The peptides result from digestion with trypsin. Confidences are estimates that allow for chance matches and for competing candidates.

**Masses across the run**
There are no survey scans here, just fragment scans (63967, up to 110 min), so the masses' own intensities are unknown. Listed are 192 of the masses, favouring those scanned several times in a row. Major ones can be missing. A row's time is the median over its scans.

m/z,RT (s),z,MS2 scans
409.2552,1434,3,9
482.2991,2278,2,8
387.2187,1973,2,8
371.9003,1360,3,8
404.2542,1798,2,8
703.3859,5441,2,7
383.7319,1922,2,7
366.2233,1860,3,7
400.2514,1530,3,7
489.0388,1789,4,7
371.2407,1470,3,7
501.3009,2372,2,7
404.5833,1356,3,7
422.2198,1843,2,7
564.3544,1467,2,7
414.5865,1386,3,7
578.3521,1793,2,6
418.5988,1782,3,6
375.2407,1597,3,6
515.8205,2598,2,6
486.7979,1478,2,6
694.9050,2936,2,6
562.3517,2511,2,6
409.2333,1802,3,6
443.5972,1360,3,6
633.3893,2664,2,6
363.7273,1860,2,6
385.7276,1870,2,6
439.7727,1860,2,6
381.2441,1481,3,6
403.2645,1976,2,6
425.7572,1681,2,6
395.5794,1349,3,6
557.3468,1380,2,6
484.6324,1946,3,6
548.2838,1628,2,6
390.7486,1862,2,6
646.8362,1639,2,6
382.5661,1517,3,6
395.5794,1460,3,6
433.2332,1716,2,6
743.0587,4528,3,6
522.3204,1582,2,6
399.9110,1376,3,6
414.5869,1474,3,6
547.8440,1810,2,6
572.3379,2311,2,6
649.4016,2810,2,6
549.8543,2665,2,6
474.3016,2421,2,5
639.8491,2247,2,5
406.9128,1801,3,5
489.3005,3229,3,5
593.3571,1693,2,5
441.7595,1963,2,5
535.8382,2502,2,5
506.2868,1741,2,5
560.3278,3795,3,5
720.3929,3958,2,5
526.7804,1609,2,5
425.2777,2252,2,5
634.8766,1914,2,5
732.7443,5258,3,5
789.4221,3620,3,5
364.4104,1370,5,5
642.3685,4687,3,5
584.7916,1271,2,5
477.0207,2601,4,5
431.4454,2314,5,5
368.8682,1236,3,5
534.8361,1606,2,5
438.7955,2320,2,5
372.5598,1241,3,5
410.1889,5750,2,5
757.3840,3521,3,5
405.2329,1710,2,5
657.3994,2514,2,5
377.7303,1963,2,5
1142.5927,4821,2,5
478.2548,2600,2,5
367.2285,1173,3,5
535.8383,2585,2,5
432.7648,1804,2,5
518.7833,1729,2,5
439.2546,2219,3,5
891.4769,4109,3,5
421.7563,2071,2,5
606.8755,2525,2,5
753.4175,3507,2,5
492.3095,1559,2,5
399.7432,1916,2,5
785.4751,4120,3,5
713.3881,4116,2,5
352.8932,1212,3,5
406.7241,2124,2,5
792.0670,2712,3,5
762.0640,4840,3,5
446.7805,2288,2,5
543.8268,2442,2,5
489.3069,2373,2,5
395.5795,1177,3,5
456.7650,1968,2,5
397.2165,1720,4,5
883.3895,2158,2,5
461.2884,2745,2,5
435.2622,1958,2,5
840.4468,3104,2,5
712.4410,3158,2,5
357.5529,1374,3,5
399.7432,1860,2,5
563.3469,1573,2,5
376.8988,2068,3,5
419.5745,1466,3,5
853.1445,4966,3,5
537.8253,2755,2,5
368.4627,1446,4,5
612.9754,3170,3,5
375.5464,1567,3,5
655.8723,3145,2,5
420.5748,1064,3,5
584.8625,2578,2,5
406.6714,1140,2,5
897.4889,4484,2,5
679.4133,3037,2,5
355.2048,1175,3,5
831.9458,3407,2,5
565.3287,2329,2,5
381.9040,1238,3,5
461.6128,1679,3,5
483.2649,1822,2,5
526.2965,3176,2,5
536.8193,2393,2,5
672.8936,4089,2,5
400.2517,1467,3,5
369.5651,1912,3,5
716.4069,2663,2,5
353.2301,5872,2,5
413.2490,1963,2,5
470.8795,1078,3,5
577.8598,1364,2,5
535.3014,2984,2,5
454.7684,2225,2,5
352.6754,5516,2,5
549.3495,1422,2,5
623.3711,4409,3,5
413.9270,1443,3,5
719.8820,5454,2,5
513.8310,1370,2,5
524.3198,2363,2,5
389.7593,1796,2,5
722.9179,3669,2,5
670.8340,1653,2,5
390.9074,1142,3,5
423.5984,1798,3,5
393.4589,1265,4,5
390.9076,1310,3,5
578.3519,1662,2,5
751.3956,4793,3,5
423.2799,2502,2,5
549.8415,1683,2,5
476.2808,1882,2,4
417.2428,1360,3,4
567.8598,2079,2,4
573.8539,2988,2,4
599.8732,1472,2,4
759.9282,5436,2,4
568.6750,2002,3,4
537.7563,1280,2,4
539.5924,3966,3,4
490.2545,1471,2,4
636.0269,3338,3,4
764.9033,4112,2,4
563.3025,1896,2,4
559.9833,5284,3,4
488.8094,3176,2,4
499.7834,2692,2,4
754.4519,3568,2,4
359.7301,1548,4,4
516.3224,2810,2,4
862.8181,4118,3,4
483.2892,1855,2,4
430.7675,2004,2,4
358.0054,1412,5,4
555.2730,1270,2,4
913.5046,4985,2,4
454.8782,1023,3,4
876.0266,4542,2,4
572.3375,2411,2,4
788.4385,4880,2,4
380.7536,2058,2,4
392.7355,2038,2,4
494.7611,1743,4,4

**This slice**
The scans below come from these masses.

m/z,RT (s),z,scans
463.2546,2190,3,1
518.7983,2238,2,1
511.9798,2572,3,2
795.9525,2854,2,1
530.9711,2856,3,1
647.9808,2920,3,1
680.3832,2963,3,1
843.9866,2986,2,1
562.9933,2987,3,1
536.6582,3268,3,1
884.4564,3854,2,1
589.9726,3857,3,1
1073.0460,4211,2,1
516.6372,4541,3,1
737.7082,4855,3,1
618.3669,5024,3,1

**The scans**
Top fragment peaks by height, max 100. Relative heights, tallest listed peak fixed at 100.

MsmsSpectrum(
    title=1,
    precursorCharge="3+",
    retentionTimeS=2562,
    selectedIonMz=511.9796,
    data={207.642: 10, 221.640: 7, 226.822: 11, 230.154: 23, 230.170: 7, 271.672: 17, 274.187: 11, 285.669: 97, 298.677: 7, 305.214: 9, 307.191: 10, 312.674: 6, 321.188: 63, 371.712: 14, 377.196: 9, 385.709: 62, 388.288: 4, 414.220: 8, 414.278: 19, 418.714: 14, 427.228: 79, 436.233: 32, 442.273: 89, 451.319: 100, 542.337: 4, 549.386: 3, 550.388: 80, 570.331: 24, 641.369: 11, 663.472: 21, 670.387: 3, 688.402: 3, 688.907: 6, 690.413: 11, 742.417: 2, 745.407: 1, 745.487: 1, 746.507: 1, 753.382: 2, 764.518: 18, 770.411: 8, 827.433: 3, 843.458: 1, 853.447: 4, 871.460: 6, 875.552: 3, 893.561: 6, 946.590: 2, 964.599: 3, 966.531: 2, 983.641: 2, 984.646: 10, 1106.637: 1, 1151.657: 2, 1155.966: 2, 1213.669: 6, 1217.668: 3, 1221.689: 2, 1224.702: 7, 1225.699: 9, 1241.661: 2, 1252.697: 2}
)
What it could be: {"(+304.21)-HQAETLVK(+304.21)": "very high, 99%"}
Ion assignments: {"y(1)": 451.319, "y(2)": 550.388, "y(3)": 663.472, "y(4)": 764.518, "y(5)": 893.561, "y(6)": 964.599, "b(1)": 442.273, "b(1)(2+)": 221.640, "b(2)": 570.331, "b(2)(2+)": 285.669, "b(3)": 641.369, "b(3)(2+)": 321.188, "b(4)": 770.411, "b(4)(2+)": 385.709, "b(5)": 871.460, "b(5)(2+)": 436.233, "y(4)-18": 746.507, "y(5)-18": 875.552, "y(6)-18": 946.590, "b(3)-17(2+)": 312.674, "b(4)-17": 753.382, "b(4)-17(2+)": 377.196, "b(5)-18": 853.447, "b(5)-18(2+)": 427.228, "b(6)-18": 966.531, "a(1)": 414.278, "a(2)": 542.337, "a(4)": 742.417, "a(5)": 843.458, "cleaved tag": 305.214}

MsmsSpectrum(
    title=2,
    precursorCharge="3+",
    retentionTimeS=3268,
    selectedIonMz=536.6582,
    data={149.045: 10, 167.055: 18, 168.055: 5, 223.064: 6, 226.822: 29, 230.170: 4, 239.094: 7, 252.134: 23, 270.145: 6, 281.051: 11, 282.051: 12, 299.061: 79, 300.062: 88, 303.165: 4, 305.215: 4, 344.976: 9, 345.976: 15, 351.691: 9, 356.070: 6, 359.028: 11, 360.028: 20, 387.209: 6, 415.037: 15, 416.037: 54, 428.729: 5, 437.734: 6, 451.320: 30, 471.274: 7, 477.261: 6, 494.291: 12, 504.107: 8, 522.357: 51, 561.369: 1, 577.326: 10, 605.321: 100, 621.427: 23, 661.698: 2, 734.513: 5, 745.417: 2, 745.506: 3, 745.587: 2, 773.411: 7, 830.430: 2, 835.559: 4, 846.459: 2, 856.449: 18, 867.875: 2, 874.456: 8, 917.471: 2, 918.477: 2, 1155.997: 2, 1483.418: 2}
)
What it could be: {"(+304.21)-DGQPATLVAK(+304.21)": "very high, 99%"}
Ion assignments: {"y(1)": 451.320, "y(2)": 522.357, "y(3)": 621.427, "y(4)": 734.513, "y(5)": 835.559, "b(2)": 477.261, "b(3)": 605.321, "b(5)": 773.411, "b(6)": 874.456, "b(6)-18": 856.449, "a(3)": 577.326, "a(5)": 745.417, "a(6)": 846.459, "internal-PAT-18": 252.134, "internal-PAT": 270.145, "cleaved tag": 305.215}

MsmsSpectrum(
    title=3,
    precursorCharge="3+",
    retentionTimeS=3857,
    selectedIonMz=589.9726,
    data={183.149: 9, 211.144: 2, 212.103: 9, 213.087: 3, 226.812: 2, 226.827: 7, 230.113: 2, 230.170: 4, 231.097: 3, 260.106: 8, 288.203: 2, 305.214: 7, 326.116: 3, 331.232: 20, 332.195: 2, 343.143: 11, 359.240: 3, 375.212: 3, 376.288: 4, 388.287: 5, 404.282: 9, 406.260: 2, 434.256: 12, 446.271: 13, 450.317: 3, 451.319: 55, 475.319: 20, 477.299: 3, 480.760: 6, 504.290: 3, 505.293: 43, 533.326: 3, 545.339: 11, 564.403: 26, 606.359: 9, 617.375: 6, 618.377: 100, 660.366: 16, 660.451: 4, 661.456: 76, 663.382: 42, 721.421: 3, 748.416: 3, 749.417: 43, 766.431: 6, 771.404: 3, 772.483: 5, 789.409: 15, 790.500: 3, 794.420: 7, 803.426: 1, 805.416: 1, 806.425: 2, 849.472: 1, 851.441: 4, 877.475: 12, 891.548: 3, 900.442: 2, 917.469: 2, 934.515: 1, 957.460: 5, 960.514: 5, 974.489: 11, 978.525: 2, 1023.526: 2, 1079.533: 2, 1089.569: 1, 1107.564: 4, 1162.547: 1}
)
What it could be: {"(+304.21)-VAMGMGQEDVSALR": "very high, 99%"}
Ion assignments: {"y(2)": 288.203, "y(3)": 359.240, "y(4)": 446.271, "y(5)": 545.339, "y(6)": 660.366, "y(7)": 789.409, "y(8)": 917.469, "y(9)": 974.489, "y(11)": 1162.547, "b(1)": 404.282, "b(2)": 475.319, "b(3)": 606.359, "b(4)": 663.382, "b(5)": 794.420, "b(6)": 851.441, "y(7)-18": 771.404, "y(8)-17": 900.442, "y(9)-17": 957.460, "a(1)": 376.288, "a(5)": 766.431, "internal-AMG": 260.106, "cleaved tag": 305.214}
Likely also present: (+304.21)-EAIMQTEPLK(+304.21), charge 3, m/z 590.01; its peaks: y(1) 451.319, b(2) 505.293, y(2) 564.403, b(3) 618.377, y(3) 661.456, b(4) 749.417, y(4) 790.500, b(5) 877.475, y(5) 891.548, b(6) 978.525, b(7) 1107.564

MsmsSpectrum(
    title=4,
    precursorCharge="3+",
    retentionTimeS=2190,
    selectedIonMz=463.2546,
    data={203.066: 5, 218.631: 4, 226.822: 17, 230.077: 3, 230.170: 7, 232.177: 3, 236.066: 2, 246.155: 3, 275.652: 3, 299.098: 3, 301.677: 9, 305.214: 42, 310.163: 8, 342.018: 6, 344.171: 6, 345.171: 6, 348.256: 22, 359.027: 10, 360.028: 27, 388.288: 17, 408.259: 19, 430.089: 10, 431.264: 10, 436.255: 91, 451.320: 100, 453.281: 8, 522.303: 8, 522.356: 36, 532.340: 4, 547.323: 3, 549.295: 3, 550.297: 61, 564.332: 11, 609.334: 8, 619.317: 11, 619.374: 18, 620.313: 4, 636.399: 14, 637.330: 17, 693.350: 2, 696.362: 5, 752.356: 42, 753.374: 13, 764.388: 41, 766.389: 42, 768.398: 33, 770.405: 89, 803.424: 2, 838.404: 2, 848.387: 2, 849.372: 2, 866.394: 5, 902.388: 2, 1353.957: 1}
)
What it could be: {"(+304.21)-MNSDNAK(+304.21)": "very high, 99%"}
Ion assignments: {"y(1)": 451.320, "y(2)": 522.356, "y(3)": 636.399, "b(1)": 436.255, "b(2)": 550.297, "b(3)": 637.330, "b(4)": 752.356, "b(5)": 866.394, "y(3)-17": 619.374, "b(3)-18": 619.317, "b(5)-18": 848.387, "b(5)-17": 849.372, "a(1)": 408.259, "a(2)": 522.303, "a(3)": 609.334, "a(5)": 838.404, "internal-SD": 203.066, "internal-DN": 230.077, "cleaved tag": 305.214}

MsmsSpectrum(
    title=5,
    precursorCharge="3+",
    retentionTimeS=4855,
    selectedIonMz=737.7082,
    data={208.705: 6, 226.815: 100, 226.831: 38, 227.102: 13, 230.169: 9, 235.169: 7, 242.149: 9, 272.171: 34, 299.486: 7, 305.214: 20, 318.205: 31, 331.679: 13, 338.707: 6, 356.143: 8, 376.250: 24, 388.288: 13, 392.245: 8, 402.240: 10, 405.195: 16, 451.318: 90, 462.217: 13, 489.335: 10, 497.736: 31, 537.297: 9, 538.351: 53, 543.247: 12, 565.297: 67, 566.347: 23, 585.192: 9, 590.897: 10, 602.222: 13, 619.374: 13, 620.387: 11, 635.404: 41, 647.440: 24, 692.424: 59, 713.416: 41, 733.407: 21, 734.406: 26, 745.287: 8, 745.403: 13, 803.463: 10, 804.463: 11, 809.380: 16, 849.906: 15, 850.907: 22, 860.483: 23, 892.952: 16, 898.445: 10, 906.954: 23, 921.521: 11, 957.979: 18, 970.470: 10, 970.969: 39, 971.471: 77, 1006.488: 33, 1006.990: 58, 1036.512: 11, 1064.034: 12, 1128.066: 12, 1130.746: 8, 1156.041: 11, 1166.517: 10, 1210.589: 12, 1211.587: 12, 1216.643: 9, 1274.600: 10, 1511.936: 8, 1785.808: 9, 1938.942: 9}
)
What it could be: {"(+304.21)-MEPM(+15.99)NAGDLAFFDK(+304.21) picked at isotope +1": "high, 85%", "(+304.21)-MEPM(+15.99)NAGDIAFFDK(+304.21) picked at isotope +1": "very low, 10%"}
The sequence fits with Ile and with Leu.
Ion assignments under the best match: {"y(1)": 451.318, "y(2)": 566.347, "y(3)": 713.416, "y(4)": 860.483, "y(8)": 1216.643, "b(2)": 565.297, "b(4)": 809.380, "b(8)": 1166.517, "a(2)": 537.297, "cleaved tag": 305.214}

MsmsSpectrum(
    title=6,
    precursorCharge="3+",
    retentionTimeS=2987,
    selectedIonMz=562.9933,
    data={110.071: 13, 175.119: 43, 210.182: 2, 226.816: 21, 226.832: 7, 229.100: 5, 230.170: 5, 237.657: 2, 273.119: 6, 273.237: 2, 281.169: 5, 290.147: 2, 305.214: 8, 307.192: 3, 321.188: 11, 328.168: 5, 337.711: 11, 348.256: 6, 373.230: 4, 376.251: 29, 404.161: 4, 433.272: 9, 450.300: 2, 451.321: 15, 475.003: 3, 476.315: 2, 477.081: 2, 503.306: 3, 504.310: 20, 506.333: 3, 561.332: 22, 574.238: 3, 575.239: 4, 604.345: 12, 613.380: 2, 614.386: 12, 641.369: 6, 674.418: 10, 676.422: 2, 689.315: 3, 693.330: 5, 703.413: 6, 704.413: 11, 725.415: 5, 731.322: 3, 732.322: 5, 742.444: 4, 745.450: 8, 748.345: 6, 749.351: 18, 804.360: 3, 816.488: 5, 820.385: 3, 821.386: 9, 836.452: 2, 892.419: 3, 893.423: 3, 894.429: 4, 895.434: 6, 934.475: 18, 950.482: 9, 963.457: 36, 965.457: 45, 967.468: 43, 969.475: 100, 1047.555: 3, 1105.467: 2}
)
What it could be: {"(+304.21)-QQLAAEQYK(+304.21)": "high, 90%"}
Ion assignments: {"y(1)": 451.321, "y(2)": 614.386, "y(3)": 742.444, "b(1)": 433.272, "b(2)": 561.332, "b(3)": 674.418, "b(4)": 745.450, "b(5)": 816.488, "y(3)-17": 725.415, "cleaved tag": 305.214}

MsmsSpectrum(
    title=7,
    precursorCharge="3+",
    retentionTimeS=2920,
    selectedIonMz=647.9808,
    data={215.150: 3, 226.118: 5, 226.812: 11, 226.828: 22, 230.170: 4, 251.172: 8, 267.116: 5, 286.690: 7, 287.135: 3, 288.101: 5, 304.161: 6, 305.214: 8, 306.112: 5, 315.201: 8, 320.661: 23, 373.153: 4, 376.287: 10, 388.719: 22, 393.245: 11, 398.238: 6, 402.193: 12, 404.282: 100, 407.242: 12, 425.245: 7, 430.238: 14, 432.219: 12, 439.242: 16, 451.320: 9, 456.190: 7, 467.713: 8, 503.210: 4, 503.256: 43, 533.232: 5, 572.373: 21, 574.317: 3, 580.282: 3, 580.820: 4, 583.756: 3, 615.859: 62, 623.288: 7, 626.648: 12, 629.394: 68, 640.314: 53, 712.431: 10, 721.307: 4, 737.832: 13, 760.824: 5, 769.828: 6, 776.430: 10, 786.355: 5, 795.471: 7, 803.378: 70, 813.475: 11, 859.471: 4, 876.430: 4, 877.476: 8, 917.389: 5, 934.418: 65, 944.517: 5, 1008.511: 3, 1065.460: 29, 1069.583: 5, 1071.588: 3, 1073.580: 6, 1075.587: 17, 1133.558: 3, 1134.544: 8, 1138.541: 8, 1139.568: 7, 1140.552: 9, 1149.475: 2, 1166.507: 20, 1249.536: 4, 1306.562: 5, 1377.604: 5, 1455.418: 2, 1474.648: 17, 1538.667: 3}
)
What it could be: {"(+304.21)-VPAGM(+15.99)TMMYHAQER": "very high, 99%"}
Ion assignments: {"y(2)": 304.161, "y(3)": 432.219, "y(4)": 503.256, "y(5)": 640.314, "y(5)(2+)": 320.661, "y(6)": 803.378, "y(6)(2+)": 402.193, "y(7)": 934.418, "y(7)(2+)": 467.713, "y(8)": 1065.460, "y(8)(2+)": 533.232, "y(9)": 1166.507, "y(9)(2+)": 583.756, "y(12)(2+)": 721.307, "y(13)(2+)": 769.828, "b(1)": 404.282, "b(3)": 572.373, "b(4)": 629.394, "b(5)": 776.430, "b(6)": 877.476, "b(7)": 1008.511, "y(2)-17": 287.135, "y(5)-17": 623.288, "y(6)-17": 786.355, "y(7)-17": 917.389, "y(9)-17": 1149.475, "y(10)-64": 1249.536, "y(11)-64": 1306.562, "y(12)-64": 1377.604, "y(13)-64": 1474.648, "y(13)-64(2+)": 737.832, "y(13)-18(2+)": 760.824, "b(5)-64": 712.431, "b(6)-64": 813.475, "b(6)-18": 859.471, "b(7)-64": 944.517, "a(1)": 376.287, "prec-64(3+)": 626.648, "internal-PAG": 226.118, "internal-GM(+15.99)T-18": 288.101, "internal-GM(+15.99)T": 306.112, "internal-PAGM(+15.99)": 373.153, "internal-MYHA": 503.210, "cleaved tag": 305.214}

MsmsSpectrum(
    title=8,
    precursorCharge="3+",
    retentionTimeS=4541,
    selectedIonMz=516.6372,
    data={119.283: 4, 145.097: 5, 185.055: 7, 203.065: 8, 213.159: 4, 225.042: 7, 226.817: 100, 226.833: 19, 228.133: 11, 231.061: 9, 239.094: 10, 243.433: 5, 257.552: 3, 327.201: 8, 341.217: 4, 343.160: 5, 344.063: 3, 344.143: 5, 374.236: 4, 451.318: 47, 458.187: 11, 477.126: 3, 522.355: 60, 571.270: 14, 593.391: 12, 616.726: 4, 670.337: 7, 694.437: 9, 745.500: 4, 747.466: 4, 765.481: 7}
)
What it could be: {"DDLNLVLATAAK(+304.21)": "very high, 99%"}
Ion assignments: {"y(1)": 451.318, "y(2)": 522.355, "y(3)": 593.391, "y(4)": 694.437, "y(5)": 765.481, "b(2)": 231.061, "b(3)": 344.143, "b(4)": 458.187, "b(5)": 571.270, "b(6)": 670.337, "y(5)-18": 747.466, "y(5)-18(2+)": 374.236, "a(2)": 203.065, "internal-LV": 213.159, "internal-LN": 228.133, "internal-NLV": 327.201, "internal-LNL": 341.217, "internal-DLN": 343.160}

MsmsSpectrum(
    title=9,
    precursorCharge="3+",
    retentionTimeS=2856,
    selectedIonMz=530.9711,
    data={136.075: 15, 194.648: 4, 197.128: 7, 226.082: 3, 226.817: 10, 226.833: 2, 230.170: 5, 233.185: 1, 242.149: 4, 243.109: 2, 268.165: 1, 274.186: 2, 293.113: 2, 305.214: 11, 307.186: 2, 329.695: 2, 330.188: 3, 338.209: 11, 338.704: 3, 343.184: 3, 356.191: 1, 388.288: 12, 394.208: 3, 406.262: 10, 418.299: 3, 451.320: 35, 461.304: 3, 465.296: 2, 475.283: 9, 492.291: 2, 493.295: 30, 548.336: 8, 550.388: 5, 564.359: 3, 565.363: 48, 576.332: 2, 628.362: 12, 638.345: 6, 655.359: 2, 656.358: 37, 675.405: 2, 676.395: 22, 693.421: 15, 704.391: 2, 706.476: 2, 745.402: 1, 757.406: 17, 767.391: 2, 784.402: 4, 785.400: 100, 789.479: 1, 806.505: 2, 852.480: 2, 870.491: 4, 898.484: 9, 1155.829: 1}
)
What it could be: {"(+304.21)-TSYEIQNK(+304.21)": "very high, 99%"}
Ion assignments: {"y(1)": 451.320, "y(2)": 565.363, "y(3)": 693.421, "y(4)": 806.505, "b(1)": 406.262, "b(2)": 493.295, "b(3)": 656.358, "b(4)": 785.400, "b(5)": 898.484, "y(2)-17": 548.336, "y(3)-17": 676.395, "y(3)-17(2+)": 338.704, "y(4)-17": 789.479, "b(2)-18": 475.283, "b(3)-18": 638.345, "b(4)-18": 767.391, "a(2)": 465.296, "a(3)": 628.362, "a(4)": 757.406, "a(5)": 870.491, "internal-IQ": 242.149, "internal-QN": 243.109, "internal-YE": 293.113, "internal-IQN": 356.191, "imm Y": 136.075, "cleaved tag": 305.214}

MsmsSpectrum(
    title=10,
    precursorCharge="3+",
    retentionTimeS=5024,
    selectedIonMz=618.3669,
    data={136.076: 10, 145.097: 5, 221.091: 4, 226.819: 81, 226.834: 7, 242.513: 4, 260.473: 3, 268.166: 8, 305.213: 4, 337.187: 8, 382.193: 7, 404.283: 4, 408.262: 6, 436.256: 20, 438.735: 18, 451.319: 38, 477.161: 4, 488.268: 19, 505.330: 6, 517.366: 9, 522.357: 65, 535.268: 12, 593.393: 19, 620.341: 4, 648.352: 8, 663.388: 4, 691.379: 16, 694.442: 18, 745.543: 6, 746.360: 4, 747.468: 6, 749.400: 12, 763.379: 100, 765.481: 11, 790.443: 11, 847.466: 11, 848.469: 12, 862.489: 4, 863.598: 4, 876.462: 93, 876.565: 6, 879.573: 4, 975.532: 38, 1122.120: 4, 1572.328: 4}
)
Compared with scan 8, this peptide measures about 305.19 Da heavier. Shared peaks include scan 8's y(1), y(2), y(3), y(4) and y(5). Moved by the same mass: that scan's b(4) to 763.379, b(5) to 876.462, b(6) to 975.532.
What it could be: {"(+304.21)-DDLN(+0.98)LVLATAAK(+304.21)": "very high, 99%"}
Ion assignments: {"y(1)": 451.319, "y(2)": 522.357, "y(3)": 593.393, "y(4)": 694.442, "y(5)": 765.481, "b(2)": 535.268, "b(3)": 648.352, "b(4)": 763.379, "b(5)": 876.462, "b(6)": 975.532, "y(2)-17": 505.330, "y(5)-18": 747.468, "a(5)": 848.469, "cleaved tag": 305.213}

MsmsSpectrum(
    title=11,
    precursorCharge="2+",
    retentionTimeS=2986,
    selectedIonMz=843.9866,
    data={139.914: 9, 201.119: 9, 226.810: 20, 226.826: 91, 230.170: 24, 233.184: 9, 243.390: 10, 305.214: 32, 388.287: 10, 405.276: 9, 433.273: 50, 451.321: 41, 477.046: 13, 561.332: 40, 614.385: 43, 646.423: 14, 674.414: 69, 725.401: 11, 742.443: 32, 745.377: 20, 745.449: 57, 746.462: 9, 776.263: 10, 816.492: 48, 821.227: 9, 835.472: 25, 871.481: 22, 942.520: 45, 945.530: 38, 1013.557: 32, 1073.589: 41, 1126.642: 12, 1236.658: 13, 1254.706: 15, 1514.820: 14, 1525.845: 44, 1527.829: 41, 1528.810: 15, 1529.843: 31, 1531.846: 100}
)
Same neutral mass as scan 6, at another charge and at about the same time. Shared peaks include that scan's b(1), b(2), b(3), b(4), b(5), y(1), y(2) and y(3).
What it could be: {"(+304.21)-QQLAAEQYK(+304.21)": "very high, 99%"}
Ion assignments: {"y(1)": 451.321, "y(2)": 614.385, "y(3)": 742.443, "y(4)": 871.481, "y(5)": 942.520, "y(6)": 1013.557, "y(7)": 1126.642, "y(8)": 1254.706, "b(1)": 433.273, "b(2)": 561.332, "b(3)": 674.414, "b(4)": 745.449, "b(5)": 816.492, "b(6)": 945.530, "b(7)": 1073.589, "b(8)": 1236.658, "a(1)": 405.276, "a(3)": 646.423, "prec-17(2+)": 835.472, "cleaved tag": 305.214}

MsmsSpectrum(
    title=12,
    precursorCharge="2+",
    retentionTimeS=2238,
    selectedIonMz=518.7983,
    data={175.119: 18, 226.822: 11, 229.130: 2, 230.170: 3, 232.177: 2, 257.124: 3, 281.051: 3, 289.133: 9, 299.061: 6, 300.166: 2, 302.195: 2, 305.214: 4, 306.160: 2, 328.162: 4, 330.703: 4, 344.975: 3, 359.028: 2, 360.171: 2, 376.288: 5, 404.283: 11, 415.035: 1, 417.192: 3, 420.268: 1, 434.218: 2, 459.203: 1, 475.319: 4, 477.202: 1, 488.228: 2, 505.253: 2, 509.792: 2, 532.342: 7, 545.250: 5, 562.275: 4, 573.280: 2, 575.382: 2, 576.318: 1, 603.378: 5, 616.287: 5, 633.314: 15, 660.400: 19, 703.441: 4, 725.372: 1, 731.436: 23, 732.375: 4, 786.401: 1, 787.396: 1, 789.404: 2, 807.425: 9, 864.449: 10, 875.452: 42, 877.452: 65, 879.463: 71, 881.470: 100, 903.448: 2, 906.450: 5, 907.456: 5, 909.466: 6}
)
What it could be: {"(+304.21)-VAGAGAMR": "very high, 99%"}
Ion assignments: {"y(1)": 175.119, "y(2)": 306.160, "y(4)": 434.218, "y(5)": 505.253, "y(6)": 562.275, "y(7)": 633.314, "b(1)": 404.283, "b(2)": 475.319, "b(3)": 532.342, "b(4)": 603.378, "b(5)": 660.400, "b(6)": 731.436, "y(2)-17": 289.133, "y(3)-17": 360.171, "y(4)-17": 417.192, "y(5)-17": 488.228, "y(6)-17": 545.250, "y(7)-17": 616.287, "a(1)": 376.288, "a(4)": 575.382, "a(6)": 703.441, "prec-18(2+)": 509.792, "internal-AGAG": 257.124, "cleaved tag": 305.214}

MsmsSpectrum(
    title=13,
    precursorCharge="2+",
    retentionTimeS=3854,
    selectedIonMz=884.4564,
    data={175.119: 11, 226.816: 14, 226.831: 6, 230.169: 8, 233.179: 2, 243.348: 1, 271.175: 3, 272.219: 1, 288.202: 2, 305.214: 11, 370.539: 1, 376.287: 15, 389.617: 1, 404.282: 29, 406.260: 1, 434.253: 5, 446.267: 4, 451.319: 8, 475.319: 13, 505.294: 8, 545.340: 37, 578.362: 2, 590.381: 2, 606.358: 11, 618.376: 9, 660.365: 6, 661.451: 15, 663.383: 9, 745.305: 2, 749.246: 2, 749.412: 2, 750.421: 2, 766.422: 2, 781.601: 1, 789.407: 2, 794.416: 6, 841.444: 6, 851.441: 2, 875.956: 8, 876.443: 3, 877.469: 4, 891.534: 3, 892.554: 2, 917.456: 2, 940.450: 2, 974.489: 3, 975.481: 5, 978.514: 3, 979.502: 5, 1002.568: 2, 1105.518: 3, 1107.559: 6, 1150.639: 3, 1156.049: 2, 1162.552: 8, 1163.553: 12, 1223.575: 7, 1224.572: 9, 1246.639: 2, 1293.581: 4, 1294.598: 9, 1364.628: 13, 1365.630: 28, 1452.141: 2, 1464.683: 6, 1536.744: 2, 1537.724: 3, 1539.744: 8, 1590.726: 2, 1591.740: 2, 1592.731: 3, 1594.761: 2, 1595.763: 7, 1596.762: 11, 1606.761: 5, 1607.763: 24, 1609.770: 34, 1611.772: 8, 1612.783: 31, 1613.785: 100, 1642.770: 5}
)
Same neutral mass as scan 3, in a different charge state and at about the same time. The peaks in common include that scan's y(2), y(4), y(5), y(6), y(7), y(8), y(9) and y(11).
What it could be: {"(+304.21)-VAMGMGQEDVSALR": "very high, 99%"}
Ion assignments: {"y(1)": 175.119, "y(2)": 288.202, "y(4)": 446.267, "y(5)": 545.340, "y(6)": 660.365, "y(7)": 789.407, "y(8)": 917.456, "y(9)": 974.489, "y(10)": 1105.518, "y(11)": 1162.552, "y(12)": 1293.581, "y(13)": 1364.628, "b(1)": 404.282, "b(2)": 475.319, "b(3)": 606.358, "b(4)": 663.383, "b(5)": 794.416, "b(6)": 851.441, "b(7)": 979.502, "b(9)": 1223.575, "y(2)-17": 271.175, "a(1)": 376.287, "a(3)": 578.362, "a(5)": 766.422, "cleaved tag": 305.214, "b(9) 13C": 1224.572}
Likely also present: (+304.21)-EAIMQTEPLK(+304.21), charge 2, m/z 884.51; its peaks: y(1) 451.319, b(2) 505.294, b(3) 618.376, y(3) 661.451, b(4) 749.412, b(5) 877.469, b(7) 1107.559, y(7) 1150.639

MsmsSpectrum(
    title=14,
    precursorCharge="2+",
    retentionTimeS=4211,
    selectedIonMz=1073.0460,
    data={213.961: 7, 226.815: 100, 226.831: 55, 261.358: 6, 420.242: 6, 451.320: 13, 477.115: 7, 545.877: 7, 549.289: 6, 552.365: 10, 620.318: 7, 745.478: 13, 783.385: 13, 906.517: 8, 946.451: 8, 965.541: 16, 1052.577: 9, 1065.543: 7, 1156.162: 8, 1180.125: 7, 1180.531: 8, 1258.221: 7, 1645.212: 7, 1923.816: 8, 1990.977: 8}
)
What it could be: {"(+304.21)-DEAYYFSPQGMTK(+304.21)": "very high, 99%"}
Ion assignments: {"y(1)": 451.320, "y(2)": 552.365, "y(6)": 965.541, "y(7)": 1052.577, "b(1)": 420.242, "b(2)": 549.289, "b(3)": 620.318, "b(4)": 783.385, "b(5)": 946.451, "b(7)": 1180.531}

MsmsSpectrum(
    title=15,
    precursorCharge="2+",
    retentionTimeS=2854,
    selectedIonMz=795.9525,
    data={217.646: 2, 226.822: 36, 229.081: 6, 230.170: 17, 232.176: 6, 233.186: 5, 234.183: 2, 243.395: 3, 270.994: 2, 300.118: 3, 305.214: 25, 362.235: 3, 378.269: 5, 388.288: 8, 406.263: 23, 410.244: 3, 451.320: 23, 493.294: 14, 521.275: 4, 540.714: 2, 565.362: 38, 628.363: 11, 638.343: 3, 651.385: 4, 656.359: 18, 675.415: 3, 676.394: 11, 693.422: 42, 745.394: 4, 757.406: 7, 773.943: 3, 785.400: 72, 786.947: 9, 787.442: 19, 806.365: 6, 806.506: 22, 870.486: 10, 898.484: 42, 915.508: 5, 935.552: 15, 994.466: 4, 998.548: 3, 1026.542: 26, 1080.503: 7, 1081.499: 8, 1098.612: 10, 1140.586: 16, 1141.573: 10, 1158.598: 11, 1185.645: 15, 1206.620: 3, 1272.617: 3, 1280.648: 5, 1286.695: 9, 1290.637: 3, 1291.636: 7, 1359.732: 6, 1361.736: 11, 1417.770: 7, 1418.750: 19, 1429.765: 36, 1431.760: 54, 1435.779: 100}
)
Same neutral mass as scan 9, at another charge and at about the same time. Recurring here: that scan's b(2), b(3), b(4), b(5), y(1), y(2), y(3) and y(4).
What it could be: {"(+304.21)-TSYEIQNK(+304.21)": "very high, 99%"}
Ion assignments: {"y(1)": 451.320, "y(2)": 565.362, "y(3)": 693.422, "y(4)": 806.506, "y(5)": 935.552, "y(6)": 1098.612, "y(7)": 1185.645, "b(1)": 406.263, "b(2)": 493.294, "b(3)": 656.359, "b(4)": 785.400, "b(5)": 898.484, "b(6)": 1026.542, "b(7)": 1140.586, "y(3)-18": 675.415, "y(3)-17": 676.394, "b(3)-18": 638.343, "a(1)": 378.269, "a(3)": 628.363, "a(4)": 757.406, "a(5)": 870.486, "a(6)": 998.548, "prec-18(2+)": 786.947, "prec-17(2+)": 787.442, "cleaved tag": 305.214}

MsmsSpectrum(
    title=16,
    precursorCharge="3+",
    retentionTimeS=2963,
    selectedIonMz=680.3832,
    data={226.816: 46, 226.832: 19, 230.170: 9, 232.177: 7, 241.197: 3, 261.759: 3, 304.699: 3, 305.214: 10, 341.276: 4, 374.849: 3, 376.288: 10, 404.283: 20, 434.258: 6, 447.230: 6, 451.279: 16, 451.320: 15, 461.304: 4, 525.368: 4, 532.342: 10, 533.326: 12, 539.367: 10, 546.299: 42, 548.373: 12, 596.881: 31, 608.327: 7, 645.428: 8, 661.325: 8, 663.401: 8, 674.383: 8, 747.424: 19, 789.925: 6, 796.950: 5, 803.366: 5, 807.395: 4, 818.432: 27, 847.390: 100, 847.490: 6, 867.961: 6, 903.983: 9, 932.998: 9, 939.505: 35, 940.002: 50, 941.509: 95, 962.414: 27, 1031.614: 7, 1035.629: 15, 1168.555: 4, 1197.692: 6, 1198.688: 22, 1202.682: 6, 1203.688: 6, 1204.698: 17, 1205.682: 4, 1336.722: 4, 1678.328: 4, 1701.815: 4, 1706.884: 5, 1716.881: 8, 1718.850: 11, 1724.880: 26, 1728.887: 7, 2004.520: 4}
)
What it could be: {"(+304.21)-VGAIK(+304.21)N(+0.98)GEDVTGNR": "very high, 99%"}
Ion assignments: {"y(4)": 447.230, "y(5)": 546.299, "y(6)": 661.325, "y(8)": 847.390, "y(9)": 962.414, "y(12)(2+)": 789.925, "y(13)(2+)": 818.432, "b(1)": 404.283, "b(2)": 461.304, "b(3)": 532.342, "b(4)": 645.428, "b(5)(2+)": 539.367, "b(6)(2+)": 596.881, "b(9)(2+)": 747.424, "b(11)(2+)": 847.490, "a(1)": 376.288, "prec-18(3+)": 674.383, "cleaved tag": 305.214}

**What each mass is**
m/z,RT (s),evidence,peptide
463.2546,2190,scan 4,(+304.21)-MNSDNAK(+304.21)
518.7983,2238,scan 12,(+304.21)-VAGAGAMR
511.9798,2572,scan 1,(+304.21)-HQAETLVK(+304.21)
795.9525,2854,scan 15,(+304.21)-TSYEIQNK(+304.21)
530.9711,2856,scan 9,(+304.21)-TSYEIQNK(+304.21)
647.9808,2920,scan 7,(+304.21)-VPAGM(+15.99)TMMYHAQER
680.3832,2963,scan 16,(+304.21)-VGAIK(+304.21)N(+0.98)GEDVTGNR
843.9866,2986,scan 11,(+304.21)-QQLAAEQYK(+304.21)
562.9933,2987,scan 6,(+304.21)-QQLAAEQYK(+304.21)
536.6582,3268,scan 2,(+304.21)-DGQPATLVAK(+304.21)
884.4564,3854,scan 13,(+304.21)-VAMGMGQEDVSALR
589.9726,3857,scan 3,(+304.21)-VAMGMGQEDVSALR
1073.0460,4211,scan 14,(+304.21)-DEAYYFSPQGMTK(+304.21)
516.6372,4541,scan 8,DDLNLVLATAAK(+304.21)
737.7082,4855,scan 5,(+304.21)-MEPM(+15.99)NAGDLAFFDK(+304.21) picked at isotope +1
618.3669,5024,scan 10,(+304.21)-DDLN(+0.98)LVLATAAK(+304.21)